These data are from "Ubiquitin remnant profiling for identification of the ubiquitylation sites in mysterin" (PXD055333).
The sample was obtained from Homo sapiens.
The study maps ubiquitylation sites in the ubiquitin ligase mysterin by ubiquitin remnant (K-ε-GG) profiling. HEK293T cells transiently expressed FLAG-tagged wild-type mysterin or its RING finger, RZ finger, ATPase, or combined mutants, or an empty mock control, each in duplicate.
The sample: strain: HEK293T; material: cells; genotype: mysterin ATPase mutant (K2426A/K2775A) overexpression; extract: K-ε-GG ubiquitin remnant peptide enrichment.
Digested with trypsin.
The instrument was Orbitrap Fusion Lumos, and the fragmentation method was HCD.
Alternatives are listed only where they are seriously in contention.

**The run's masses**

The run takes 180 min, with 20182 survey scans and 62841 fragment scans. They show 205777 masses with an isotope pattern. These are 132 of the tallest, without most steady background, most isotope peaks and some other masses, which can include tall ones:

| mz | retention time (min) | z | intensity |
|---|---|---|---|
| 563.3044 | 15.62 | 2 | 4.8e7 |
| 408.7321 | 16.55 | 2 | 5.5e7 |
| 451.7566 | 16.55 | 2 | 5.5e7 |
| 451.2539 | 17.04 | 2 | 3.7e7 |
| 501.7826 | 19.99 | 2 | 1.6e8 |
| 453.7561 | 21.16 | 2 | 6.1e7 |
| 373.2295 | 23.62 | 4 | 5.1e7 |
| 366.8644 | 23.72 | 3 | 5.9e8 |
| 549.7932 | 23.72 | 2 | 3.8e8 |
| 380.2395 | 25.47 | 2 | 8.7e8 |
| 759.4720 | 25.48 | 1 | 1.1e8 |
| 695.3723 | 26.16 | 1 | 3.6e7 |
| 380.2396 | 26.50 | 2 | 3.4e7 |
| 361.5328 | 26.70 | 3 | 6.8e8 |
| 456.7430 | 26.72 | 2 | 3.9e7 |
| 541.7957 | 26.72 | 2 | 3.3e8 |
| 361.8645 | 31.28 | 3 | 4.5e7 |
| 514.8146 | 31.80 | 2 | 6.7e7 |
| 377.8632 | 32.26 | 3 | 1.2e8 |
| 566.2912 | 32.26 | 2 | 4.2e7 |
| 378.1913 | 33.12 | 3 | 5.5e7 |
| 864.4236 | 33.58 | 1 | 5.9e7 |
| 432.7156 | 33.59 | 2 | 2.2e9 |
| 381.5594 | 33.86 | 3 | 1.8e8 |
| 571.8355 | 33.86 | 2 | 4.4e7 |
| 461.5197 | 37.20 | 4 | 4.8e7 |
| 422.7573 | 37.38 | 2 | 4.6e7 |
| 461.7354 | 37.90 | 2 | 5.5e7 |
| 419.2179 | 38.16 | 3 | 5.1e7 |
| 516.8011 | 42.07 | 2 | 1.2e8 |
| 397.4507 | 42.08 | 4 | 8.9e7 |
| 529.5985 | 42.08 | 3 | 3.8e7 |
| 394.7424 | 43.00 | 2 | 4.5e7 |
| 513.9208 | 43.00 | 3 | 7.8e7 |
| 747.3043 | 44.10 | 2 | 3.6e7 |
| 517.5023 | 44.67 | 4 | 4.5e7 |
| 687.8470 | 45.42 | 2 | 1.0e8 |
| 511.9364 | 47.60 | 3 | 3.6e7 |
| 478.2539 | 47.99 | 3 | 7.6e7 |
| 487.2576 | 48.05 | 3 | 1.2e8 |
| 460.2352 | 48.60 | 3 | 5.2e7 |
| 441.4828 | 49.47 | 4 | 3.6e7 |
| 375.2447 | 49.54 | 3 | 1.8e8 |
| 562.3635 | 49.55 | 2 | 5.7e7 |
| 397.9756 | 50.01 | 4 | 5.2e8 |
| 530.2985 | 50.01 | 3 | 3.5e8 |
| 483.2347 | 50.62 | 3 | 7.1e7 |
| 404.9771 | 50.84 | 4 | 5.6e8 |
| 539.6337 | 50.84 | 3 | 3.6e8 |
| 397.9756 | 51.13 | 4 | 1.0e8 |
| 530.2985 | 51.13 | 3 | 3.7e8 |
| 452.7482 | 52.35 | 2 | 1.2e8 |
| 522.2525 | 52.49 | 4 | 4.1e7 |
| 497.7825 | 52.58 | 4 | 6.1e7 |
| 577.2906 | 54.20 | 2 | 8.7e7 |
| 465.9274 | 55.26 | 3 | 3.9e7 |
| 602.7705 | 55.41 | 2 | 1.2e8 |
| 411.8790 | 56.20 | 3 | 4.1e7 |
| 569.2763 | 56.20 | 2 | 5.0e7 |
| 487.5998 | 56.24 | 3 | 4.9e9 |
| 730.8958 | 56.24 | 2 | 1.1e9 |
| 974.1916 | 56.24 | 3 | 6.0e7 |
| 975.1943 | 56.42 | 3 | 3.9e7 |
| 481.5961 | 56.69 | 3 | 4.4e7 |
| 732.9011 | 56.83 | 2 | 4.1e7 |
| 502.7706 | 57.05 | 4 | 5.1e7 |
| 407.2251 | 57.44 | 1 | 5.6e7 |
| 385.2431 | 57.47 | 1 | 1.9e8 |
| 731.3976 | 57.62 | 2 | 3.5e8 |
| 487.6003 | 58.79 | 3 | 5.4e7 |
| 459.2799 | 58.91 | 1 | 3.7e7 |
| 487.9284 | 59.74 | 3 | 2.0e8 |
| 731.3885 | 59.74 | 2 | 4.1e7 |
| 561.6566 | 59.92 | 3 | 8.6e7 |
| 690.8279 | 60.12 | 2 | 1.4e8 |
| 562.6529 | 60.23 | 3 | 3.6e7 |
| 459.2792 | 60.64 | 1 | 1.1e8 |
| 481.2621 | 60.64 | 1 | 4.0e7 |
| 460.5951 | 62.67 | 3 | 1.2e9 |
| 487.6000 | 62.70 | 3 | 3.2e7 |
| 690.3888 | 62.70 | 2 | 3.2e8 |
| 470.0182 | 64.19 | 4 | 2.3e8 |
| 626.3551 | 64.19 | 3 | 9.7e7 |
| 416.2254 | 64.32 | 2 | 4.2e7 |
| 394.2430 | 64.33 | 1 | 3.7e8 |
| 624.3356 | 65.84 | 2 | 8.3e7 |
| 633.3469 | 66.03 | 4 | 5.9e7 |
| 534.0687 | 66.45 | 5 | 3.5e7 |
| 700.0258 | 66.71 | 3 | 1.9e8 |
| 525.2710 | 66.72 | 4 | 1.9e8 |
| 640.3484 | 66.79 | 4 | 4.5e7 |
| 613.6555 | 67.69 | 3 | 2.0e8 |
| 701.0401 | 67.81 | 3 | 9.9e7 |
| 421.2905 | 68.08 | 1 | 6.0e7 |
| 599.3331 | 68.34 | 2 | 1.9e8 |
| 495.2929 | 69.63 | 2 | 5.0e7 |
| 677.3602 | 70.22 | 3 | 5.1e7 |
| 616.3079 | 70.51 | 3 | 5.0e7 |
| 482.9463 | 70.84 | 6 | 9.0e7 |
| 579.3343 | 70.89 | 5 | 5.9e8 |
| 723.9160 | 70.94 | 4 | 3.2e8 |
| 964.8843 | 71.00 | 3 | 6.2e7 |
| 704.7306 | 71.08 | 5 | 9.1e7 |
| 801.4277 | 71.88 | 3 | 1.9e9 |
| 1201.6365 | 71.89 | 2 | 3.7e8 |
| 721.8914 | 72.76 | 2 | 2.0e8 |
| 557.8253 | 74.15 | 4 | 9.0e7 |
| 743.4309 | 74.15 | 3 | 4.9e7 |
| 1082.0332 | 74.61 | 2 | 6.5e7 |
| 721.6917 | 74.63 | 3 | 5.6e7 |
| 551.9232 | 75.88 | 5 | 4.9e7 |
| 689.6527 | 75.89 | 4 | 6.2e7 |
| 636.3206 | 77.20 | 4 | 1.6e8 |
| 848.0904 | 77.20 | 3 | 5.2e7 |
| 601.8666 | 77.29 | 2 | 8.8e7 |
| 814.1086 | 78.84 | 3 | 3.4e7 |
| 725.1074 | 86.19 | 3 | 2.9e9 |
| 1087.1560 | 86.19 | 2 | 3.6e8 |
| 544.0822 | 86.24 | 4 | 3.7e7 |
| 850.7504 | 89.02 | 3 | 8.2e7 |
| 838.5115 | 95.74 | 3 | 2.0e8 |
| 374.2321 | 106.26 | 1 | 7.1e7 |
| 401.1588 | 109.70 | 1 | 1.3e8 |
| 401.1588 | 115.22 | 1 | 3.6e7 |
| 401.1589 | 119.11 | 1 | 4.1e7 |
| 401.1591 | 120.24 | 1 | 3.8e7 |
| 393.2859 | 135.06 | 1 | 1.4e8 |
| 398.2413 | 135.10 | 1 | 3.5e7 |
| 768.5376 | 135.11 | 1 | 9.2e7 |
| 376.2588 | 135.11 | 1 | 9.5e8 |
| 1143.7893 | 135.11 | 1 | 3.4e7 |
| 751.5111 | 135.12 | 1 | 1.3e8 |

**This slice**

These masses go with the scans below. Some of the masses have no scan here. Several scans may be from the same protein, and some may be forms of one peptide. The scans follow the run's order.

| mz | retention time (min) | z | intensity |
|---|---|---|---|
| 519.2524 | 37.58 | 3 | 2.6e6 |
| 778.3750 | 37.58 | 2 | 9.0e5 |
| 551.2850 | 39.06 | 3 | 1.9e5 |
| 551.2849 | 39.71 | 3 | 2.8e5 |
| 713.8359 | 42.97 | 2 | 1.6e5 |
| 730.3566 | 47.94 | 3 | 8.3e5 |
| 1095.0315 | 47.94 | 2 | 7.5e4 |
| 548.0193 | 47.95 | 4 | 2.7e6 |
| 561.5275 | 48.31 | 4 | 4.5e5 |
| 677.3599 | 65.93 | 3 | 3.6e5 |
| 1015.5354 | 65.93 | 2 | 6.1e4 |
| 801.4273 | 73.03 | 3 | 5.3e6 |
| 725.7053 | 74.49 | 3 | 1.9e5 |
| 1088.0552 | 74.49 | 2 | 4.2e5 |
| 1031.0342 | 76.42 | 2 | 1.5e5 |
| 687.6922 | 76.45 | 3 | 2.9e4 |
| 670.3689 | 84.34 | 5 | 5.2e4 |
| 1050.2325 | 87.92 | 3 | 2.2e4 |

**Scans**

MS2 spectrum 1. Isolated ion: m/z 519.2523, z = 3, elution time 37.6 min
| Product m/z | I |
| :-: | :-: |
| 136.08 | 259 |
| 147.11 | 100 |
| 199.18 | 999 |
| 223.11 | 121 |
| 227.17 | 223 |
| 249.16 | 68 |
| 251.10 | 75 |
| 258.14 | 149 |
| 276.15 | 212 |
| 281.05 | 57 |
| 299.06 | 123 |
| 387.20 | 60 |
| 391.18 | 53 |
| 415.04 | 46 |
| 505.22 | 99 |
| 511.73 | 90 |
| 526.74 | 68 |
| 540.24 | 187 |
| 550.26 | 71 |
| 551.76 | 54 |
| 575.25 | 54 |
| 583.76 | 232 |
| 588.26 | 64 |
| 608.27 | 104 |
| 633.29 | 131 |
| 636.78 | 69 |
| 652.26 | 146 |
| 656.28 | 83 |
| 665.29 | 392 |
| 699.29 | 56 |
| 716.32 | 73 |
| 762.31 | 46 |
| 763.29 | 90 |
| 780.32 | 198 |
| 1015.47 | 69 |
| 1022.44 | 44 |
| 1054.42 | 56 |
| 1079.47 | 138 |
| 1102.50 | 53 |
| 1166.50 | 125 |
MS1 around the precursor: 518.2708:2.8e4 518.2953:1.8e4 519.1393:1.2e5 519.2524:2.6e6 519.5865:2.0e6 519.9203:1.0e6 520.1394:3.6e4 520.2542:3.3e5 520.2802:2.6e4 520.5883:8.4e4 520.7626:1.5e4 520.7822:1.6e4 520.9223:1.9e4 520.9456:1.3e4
Proposed peptides:
1) LIYSGK[GG]QM[Oxidation]NDEK (secure)
Fragment matches: {"immonium Y": 136.08, "y1": 147.11, "a2": 199.18, "internal YS-CO": 223.11, "b2": 227.17, "internal YS": 251.10, "y2-H2O": 258.14, "y2": 276.15, "internal SGK[GG]": 387.20, "y3": 391.18, "y4": 505.22, "y7++": 511.73, "y8++": 540.24, "internal YSGK[GG]": 550.26, "y9-CH4SO++": 551.76, "y9-NH3++": 575.25, "y9++": 583.76, "y5-CH4SO": 588.26, "y10-CH4SO++": 633.29, "y5": 652.26, "y10-H2O++": 656.28, "y10++": 665.29, "y6-CH4SO": 716.32, "y6-H2O": 762.31, "y6-NH3": 763.29, "y6": 780.32, "y8-CH4SO": 1015.47, "y8": 1079.47, "y9": 1166.50}

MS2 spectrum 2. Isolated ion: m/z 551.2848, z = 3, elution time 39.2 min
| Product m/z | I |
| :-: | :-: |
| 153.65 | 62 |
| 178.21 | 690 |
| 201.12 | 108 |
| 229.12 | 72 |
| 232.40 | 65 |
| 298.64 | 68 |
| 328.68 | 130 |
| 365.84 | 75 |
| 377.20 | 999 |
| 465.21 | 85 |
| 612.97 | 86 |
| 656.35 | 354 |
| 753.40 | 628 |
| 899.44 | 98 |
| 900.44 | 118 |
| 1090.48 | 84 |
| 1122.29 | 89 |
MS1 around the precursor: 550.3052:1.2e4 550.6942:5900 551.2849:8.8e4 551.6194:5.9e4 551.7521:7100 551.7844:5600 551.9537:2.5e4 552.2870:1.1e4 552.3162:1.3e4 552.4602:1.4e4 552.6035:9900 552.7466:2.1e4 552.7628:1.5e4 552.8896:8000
Proposed peptides:
1) VEEK[GG]EGIPPQQQR (probable)
Fragment matches: {"a2": 201.12, "b2": 229.12, "y5++": 328.68, "y6++": 377.20, "y5": 656.35, "y6": 753.40, "b7": 899.44}

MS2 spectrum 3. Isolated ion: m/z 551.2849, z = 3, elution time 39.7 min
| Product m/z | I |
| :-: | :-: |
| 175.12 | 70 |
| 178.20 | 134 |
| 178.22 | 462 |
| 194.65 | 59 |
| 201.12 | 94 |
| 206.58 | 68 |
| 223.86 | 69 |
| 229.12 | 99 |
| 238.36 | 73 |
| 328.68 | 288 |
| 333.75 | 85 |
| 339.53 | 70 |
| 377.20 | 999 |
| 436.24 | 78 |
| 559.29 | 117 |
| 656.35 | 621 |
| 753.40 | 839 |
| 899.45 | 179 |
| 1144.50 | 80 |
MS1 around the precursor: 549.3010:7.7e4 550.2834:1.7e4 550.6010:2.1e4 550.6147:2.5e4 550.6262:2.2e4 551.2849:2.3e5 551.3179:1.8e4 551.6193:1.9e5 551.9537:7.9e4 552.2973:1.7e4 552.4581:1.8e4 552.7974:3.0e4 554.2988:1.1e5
Same precursor as scan 2. The peaks in common include that scan's b2, b7, y5, y5++, y6 and y6++.
Proposed peptides:
1) VEEK[GG]EGIPPQQQR (probable)
Fragment matches: {"y1": 175.12, "a2": 201.12, "b2": 229.12, "y5++": 328.68, "y6++": 377.20, "y4": 559.29, "y5": 656.35, "y6": 753.40, "b7": 899.45}

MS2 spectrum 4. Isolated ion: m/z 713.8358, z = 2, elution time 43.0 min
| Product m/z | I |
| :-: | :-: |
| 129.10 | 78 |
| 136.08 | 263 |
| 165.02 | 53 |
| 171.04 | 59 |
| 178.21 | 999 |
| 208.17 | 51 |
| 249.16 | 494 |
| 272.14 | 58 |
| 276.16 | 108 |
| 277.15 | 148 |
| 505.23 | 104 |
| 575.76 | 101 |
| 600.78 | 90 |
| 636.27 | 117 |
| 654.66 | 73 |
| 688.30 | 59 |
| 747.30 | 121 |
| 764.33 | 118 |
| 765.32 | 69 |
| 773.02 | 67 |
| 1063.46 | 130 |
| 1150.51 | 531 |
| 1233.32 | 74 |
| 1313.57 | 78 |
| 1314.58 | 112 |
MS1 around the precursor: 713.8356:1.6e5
Proposed peptides:
1) IYSGK[GG]QMNDEK (secure)
Fragment matches: {"y1-H2O": 129.10, "immonium Y": 136.08, "a2": 249.16, "y2": 276.16, "b2": 277.15, "y4": 505.23, "y9++": 575.76, "y5": 636.27, "y6-NH3": 747.30, "y6": 764.33, "y8": 1063.46, "y9": 1150.51, "y10": 1313.57, "y10 13C": 1314.58}

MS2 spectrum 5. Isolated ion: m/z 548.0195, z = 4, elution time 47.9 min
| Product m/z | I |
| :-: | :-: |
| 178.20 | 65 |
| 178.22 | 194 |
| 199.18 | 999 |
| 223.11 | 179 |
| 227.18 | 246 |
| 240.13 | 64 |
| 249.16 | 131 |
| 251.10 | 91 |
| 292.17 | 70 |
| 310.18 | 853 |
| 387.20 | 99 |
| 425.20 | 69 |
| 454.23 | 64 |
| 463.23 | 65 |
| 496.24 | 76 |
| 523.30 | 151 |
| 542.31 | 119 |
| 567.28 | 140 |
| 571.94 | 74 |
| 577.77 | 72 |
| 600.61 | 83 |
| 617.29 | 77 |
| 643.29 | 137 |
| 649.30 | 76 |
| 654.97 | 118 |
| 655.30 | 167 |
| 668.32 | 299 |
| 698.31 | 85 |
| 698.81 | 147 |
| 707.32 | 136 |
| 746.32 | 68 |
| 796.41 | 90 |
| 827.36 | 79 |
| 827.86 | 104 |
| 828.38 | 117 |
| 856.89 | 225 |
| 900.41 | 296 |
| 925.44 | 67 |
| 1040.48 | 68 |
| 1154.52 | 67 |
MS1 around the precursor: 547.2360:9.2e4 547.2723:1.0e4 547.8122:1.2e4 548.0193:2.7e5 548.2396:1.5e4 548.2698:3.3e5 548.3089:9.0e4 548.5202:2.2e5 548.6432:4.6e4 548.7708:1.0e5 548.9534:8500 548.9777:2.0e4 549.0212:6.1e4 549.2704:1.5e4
Against scan 1, this peptide measures about 633.31 Da heavier. Recurring here: scan 1's b2. Moved by the same mass, divided by the ion's charge: that scan's y7++ to 828.38 (y13++ here), y8++ to 856.89 (y14++ here), y9++ to 900.41 (y15++ here).
Proposed peptides:
1) LIYSGK[GG]QMNDEKTAADYK (secure)
Fragment matches: {"a2": 199.18, "internal YS-CO": 223.11, "b2": 227.18, "internal YS": 251.10, "y2-H2O": 292.17, "y2": 310.18, "internal SGK[GG]": 387.20, "y3": 425.20, "y8-H2O++": 454.23, "y8++": 463.23, "y4": 496.24, "y5": 567.28, "y10++": 577.77, "y15+++": 600.61, "y11++": 643.29, "y16+++": 654.97, "y16+++ 13C": 655.30, "y6": 668.32, "y12-H2O++": 698.31, "y12-NH3++": 698.81, "y12++": 707.32, "y7": 796.41, "y13++": 828.38, "y14++": 856.89, "y15++": 900.41, "y9": 1040.48, "y10": 1154.52}

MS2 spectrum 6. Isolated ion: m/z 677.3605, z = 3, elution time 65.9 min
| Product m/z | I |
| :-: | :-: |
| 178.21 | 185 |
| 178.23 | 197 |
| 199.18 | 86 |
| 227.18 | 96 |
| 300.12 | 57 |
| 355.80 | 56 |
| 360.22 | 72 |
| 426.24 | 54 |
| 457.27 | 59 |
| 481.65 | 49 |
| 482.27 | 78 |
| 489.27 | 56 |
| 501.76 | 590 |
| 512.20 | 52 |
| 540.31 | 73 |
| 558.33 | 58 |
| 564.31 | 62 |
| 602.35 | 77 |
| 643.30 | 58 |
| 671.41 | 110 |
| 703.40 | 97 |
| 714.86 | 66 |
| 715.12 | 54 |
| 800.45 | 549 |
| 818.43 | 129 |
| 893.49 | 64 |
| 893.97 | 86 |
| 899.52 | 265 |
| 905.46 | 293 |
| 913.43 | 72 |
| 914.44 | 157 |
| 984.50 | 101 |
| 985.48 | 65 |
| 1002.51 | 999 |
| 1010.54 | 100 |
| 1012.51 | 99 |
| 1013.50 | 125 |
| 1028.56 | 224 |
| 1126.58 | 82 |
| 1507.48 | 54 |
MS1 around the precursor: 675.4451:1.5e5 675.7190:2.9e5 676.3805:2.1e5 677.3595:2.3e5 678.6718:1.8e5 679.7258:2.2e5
Proposed peptides:
1) K[GG]TITLEVEPSDTIENVK (secure)
Fragment matches: {"internal PSD": 300.12, "y3": 360.22, "b3": 457.27, "y4": 489.27, "y9++": 501.76, "b4-H2O": 540.31, "b4": 558.33, "y5": 602.35, "internal PSDTIE": 643.30, "b5": 671.41, "y6": 703.40, "b12++": 714.86, "b6": 800.45, "y7": 818.43, "b7": 899.52, "y8": 905.46, "y9-H2O": 984.50, "y9-NH3": 985.48, "y9": 1002.51, "b8-H2O": 1010.54, "b8": 1028.56}

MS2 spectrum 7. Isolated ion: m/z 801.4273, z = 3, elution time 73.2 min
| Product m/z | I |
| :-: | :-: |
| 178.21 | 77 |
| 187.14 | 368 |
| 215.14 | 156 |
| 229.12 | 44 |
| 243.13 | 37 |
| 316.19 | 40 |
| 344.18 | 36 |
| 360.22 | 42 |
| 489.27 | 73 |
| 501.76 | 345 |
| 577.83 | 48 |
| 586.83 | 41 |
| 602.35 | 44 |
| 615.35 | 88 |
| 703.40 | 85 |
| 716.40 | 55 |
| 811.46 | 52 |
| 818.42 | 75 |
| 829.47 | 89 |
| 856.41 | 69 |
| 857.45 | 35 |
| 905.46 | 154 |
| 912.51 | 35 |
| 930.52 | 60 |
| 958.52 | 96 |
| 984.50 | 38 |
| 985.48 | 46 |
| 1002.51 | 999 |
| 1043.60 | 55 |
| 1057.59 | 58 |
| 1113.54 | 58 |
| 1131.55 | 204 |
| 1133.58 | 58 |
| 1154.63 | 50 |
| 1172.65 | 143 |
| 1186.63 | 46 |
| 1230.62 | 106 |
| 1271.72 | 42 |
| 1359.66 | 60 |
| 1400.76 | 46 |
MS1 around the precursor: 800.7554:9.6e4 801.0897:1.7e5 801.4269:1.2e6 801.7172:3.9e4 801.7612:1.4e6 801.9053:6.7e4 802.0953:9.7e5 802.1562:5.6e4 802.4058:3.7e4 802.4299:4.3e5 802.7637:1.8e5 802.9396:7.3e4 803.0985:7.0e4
Against scan 6, this peptide measures about 372.20 Da heavier. Recurring here: scan 6's y3, y4, y5, y6, y7, y8, y9 and y9++. Moved by the same mass: scan 6's b3 to 829.47 (b7 here), b4 to 930.52 (b8 here), b5 to 1043.60 (b9 here), b6 to 1172.65 (b10 here), b7 to 1271.72 (b11 here).
Proposed peptides:
1) TLTGK[GG]TITLEVEPSDTIENVK (secure)
Fragment matches: {"a2": 187.14, "b2": 215.14, "internal EV": 229.12, "internal LE": 243.13, "b3": 316.19, "internal TLE": 344.18, "y3": 360.22, "y4": 489.27, "y9++": 501.76, "b10-H2O++": 577.83, "b10++": 586.83, "y5": 602.35, "b5": 615.35, "y6": 703.40, "b6": 716.40, "b7-H2O": 811.46, "y7": 818.42, "b7": 829.47, "y8": 905.46, "b8-H2O": 912.51, "b8": 930.52, "y9-H2O": 984.50, "y9-NH3": 985.48, "y9": 1002.51, "b9": 1043.60, "y10-H2O": 1113.54, "y10": 1131.55, "b10-H2O": 1154.63, "b10": 1172.65, "y11": 1230.62, "b11": 1271.72, "y12": 1359.66, "b12": 1400.76}

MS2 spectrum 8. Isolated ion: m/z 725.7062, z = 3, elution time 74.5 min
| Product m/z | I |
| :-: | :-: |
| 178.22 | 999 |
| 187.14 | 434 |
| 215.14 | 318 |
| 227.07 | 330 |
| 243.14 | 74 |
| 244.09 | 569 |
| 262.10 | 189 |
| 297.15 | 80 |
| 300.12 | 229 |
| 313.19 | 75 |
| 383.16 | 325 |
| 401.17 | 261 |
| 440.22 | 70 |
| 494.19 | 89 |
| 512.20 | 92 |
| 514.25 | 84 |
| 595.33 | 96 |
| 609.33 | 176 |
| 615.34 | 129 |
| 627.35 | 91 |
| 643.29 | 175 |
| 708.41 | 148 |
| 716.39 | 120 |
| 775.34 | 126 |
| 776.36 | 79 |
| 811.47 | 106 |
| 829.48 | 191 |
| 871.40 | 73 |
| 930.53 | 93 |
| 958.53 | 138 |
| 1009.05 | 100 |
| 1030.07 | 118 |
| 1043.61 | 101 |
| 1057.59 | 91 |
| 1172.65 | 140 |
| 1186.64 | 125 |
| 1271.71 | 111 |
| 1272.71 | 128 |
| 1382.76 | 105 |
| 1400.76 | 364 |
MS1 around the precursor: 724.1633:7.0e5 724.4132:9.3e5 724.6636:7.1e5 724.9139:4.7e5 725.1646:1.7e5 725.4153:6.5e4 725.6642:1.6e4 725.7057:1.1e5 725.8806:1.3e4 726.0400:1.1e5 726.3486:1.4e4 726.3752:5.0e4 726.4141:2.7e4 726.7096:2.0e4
Against scan 7, this peptide measures about 227.16 Da lighter. Recurring here: that scan's b5, b6, b7, b8, b9, b10, b11 and b12. Moved by the same mass: scan 7's y4 to 262.10 (y2 here), y9 to 775.34 (y7 here).
Proposed peptides:
1) TLTGK[GG]TITLEVEPSDTIEN (secure)
Fragment matches: {"a2": 187.14, "b2": 215.14, "internal LE": 243.14, "y2-H2O": 244.09, "y2": 262.10, "internal PSD": 300.12, "internal PSDT": 401.17, "internal PSDTI": 514.25, "b5": 615.34, "b11-H2O++": 627.35, "internal PSDTIE": 643.29, "b6": 716.39, "y7": 775.34, "b7-H2O": 811.47, "b7": 829.48, "b8": 930.53, "b9": 1043.61, "b10": 1172.65, "b11": 1271.71, "b11 13C": 1272.71, "b12-H2O": 1382.76, "b12": 1400.76}

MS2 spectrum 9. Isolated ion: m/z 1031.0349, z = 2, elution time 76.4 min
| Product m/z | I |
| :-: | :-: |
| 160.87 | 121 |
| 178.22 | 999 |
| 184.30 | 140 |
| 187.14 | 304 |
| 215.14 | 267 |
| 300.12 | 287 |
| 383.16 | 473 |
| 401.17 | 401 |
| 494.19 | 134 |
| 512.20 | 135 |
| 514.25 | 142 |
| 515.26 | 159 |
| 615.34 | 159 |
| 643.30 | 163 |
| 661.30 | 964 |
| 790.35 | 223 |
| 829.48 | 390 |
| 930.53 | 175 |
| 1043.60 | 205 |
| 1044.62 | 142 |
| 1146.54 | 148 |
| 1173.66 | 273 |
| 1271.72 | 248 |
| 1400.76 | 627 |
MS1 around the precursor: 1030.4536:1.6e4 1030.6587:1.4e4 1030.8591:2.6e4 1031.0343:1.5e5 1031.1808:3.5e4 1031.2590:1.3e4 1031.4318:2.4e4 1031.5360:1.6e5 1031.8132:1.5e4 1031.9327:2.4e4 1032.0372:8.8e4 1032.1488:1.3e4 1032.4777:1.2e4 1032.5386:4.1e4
Against scan 8, the neutral mass is about 114.04 Da lighter. Shared peaks include that scan's b2, b5, b7, b8, b9, b11 and b12. Shifted by that mass: that scan's y7 to 661.30 (y6 here).
Proposed peptides:
1) TLTGK[GG]TITLEVEPSDTIE (probable)
Fragment matches: {"a2": 187.14, "b2": 215.14, "internal PSD": 300.12, "internal PSDT": 401.17, "internal PSDTI": 514.25, "b5": 615.34, "y6-H2O": 643.30, "y6": 661.30, "y7": 790.35, "b7": 829.48, "b8": 930.53, "b9": 1043.60, "b11": 1271.72, "b12": 1400.76}

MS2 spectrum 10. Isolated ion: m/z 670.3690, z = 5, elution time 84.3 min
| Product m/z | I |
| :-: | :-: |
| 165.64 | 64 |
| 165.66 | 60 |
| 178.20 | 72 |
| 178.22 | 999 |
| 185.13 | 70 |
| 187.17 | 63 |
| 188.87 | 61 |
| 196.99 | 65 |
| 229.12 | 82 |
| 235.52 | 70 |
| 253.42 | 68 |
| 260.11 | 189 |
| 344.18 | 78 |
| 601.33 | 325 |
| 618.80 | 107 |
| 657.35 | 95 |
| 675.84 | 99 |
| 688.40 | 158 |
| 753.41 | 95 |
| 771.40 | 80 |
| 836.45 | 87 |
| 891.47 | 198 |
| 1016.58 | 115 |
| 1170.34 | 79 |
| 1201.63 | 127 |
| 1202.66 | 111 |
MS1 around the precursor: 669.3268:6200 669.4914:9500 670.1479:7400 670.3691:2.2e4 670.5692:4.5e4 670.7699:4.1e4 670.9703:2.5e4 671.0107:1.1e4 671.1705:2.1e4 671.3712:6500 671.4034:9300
Proposed peptides:
1) MQIFVK[GG]TLTGKTITLEVEPSDTIENVKAK (outside chance)
2) MQIFVKTLTGK[GG]TITLEVEPSDTIENVKAK (outside chance)
Fragment matches, assuming the first: {"b2": 260.11, "internal TLE": 344.18, "y11++": 601.33, "y6": 688.40, "y14-NH3++": 771.40, "y15++": 836.45, "y11": 1201.63}

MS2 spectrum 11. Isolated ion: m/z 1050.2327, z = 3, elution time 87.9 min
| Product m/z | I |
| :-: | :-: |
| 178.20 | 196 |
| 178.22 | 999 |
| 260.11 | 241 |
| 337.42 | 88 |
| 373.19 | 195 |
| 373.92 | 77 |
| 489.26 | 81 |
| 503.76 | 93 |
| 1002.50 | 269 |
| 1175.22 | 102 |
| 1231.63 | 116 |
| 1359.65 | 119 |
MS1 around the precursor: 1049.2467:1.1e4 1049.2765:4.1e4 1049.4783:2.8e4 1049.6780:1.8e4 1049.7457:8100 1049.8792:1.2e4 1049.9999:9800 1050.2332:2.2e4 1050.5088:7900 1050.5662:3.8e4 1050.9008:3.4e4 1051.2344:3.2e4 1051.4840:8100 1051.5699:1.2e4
Proposed peptides:
1) MQIFVKTLTGK[GG]TITLEVEPSDTIENVK (outside chance)
2) MQIFVK[GG]TLTGKTITLEVEPSDTIENVK (outside chance)
Fragment matches, assuming the first: {"b2": 260.11, "b3": 373.19, "y4": 489.26, "y9": 1002.50, "y12": 1359.65}

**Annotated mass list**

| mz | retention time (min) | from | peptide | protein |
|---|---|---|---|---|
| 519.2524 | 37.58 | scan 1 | LIYSGK[GG]QM[Oxidation]NDEK | NEDD8 |
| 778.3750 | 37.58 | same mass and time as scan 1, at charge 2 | LIYSGK[GG]QM[Oxidation]NDEK | NEDD8 |
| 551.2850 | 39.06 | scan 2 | VEEK[GG]EGIPPQQQR | NEDD8 |
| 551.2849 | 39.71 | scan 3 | VEEK[GG]EGIPPQQQR | NEDD8 |
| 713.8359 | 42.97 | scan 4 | IYSGK[GG]QMNDEK | NEDD8 |
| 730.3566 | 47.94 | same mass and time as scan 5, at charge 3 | LIYSGK[GG]QMNDEKTAADYK | NEDD8 |
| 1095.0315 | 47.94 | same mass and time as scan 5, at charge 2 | LIYSGK[GG]QMNDEKTAADYK | NEDD8 |
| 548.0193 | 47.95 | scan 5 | LIYSGK[GG]QMNDEKTAADYK | NEDD8 |
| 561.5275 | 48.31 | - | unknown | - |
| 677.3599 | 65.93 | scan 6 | K[GG]TITLEVEPSDTIENVK | RPS27A (or a close relative) |
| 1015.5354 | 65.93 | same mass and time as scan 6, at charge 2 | K[GG]TITLEVEPSDTIENVK | RPS27A (or a close relative) |
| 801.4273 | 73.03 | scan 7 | TLTGK[GG]TITLEVEPSDTIENVK | RPS27A (or a close relative) |
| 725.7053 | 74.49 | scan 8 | TLTGK[GG]TITLEVEPSDTIEN | RPS27A (or a close relative) |
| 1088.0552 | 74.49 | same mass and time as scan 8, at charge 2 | TLTGK[GG]TITLEVEPSDTIEN | RPS27A (or a close relative) |
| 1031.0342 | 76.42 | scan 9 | TLTGK[GG]TITLEVEPSDTIE | RPS27A (or a close relative) |
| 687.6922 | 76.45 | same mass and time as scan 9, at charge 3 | TLTGK[GG]TITLEVEPSDTIE | RPS27A (or a close relative) |
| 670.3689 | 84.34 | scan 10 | MQIFVK[GG]TLTGKTITLEVEPSDTIENVKAK (only a guess) | RPS27A (or a close relative), if the peptide is right |
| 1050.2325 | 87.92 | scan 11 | MQIFVKTLTGK[GG]TITLEVEPSDTIENVK (only a guess) | RPS27A (or a close relative), if the peptide is right |

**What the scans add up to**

- Scans 1, 2, 3, 4 and 5: 4 peptides of Ubiquitin-like protein NEDD8 (NEDD8, Q15843). These scans cover residues 30-60 of its 81 residues.
- Scans 6, 7, 8 and 9: 4 peptides of Ubiquitin-ribosomal protein eS31 fusion protein (RPS27A, P62979). These scans cover residues 7-27 of its 156 residues. Each could also come from a close relative. Scans 10 and 11 may belong here too.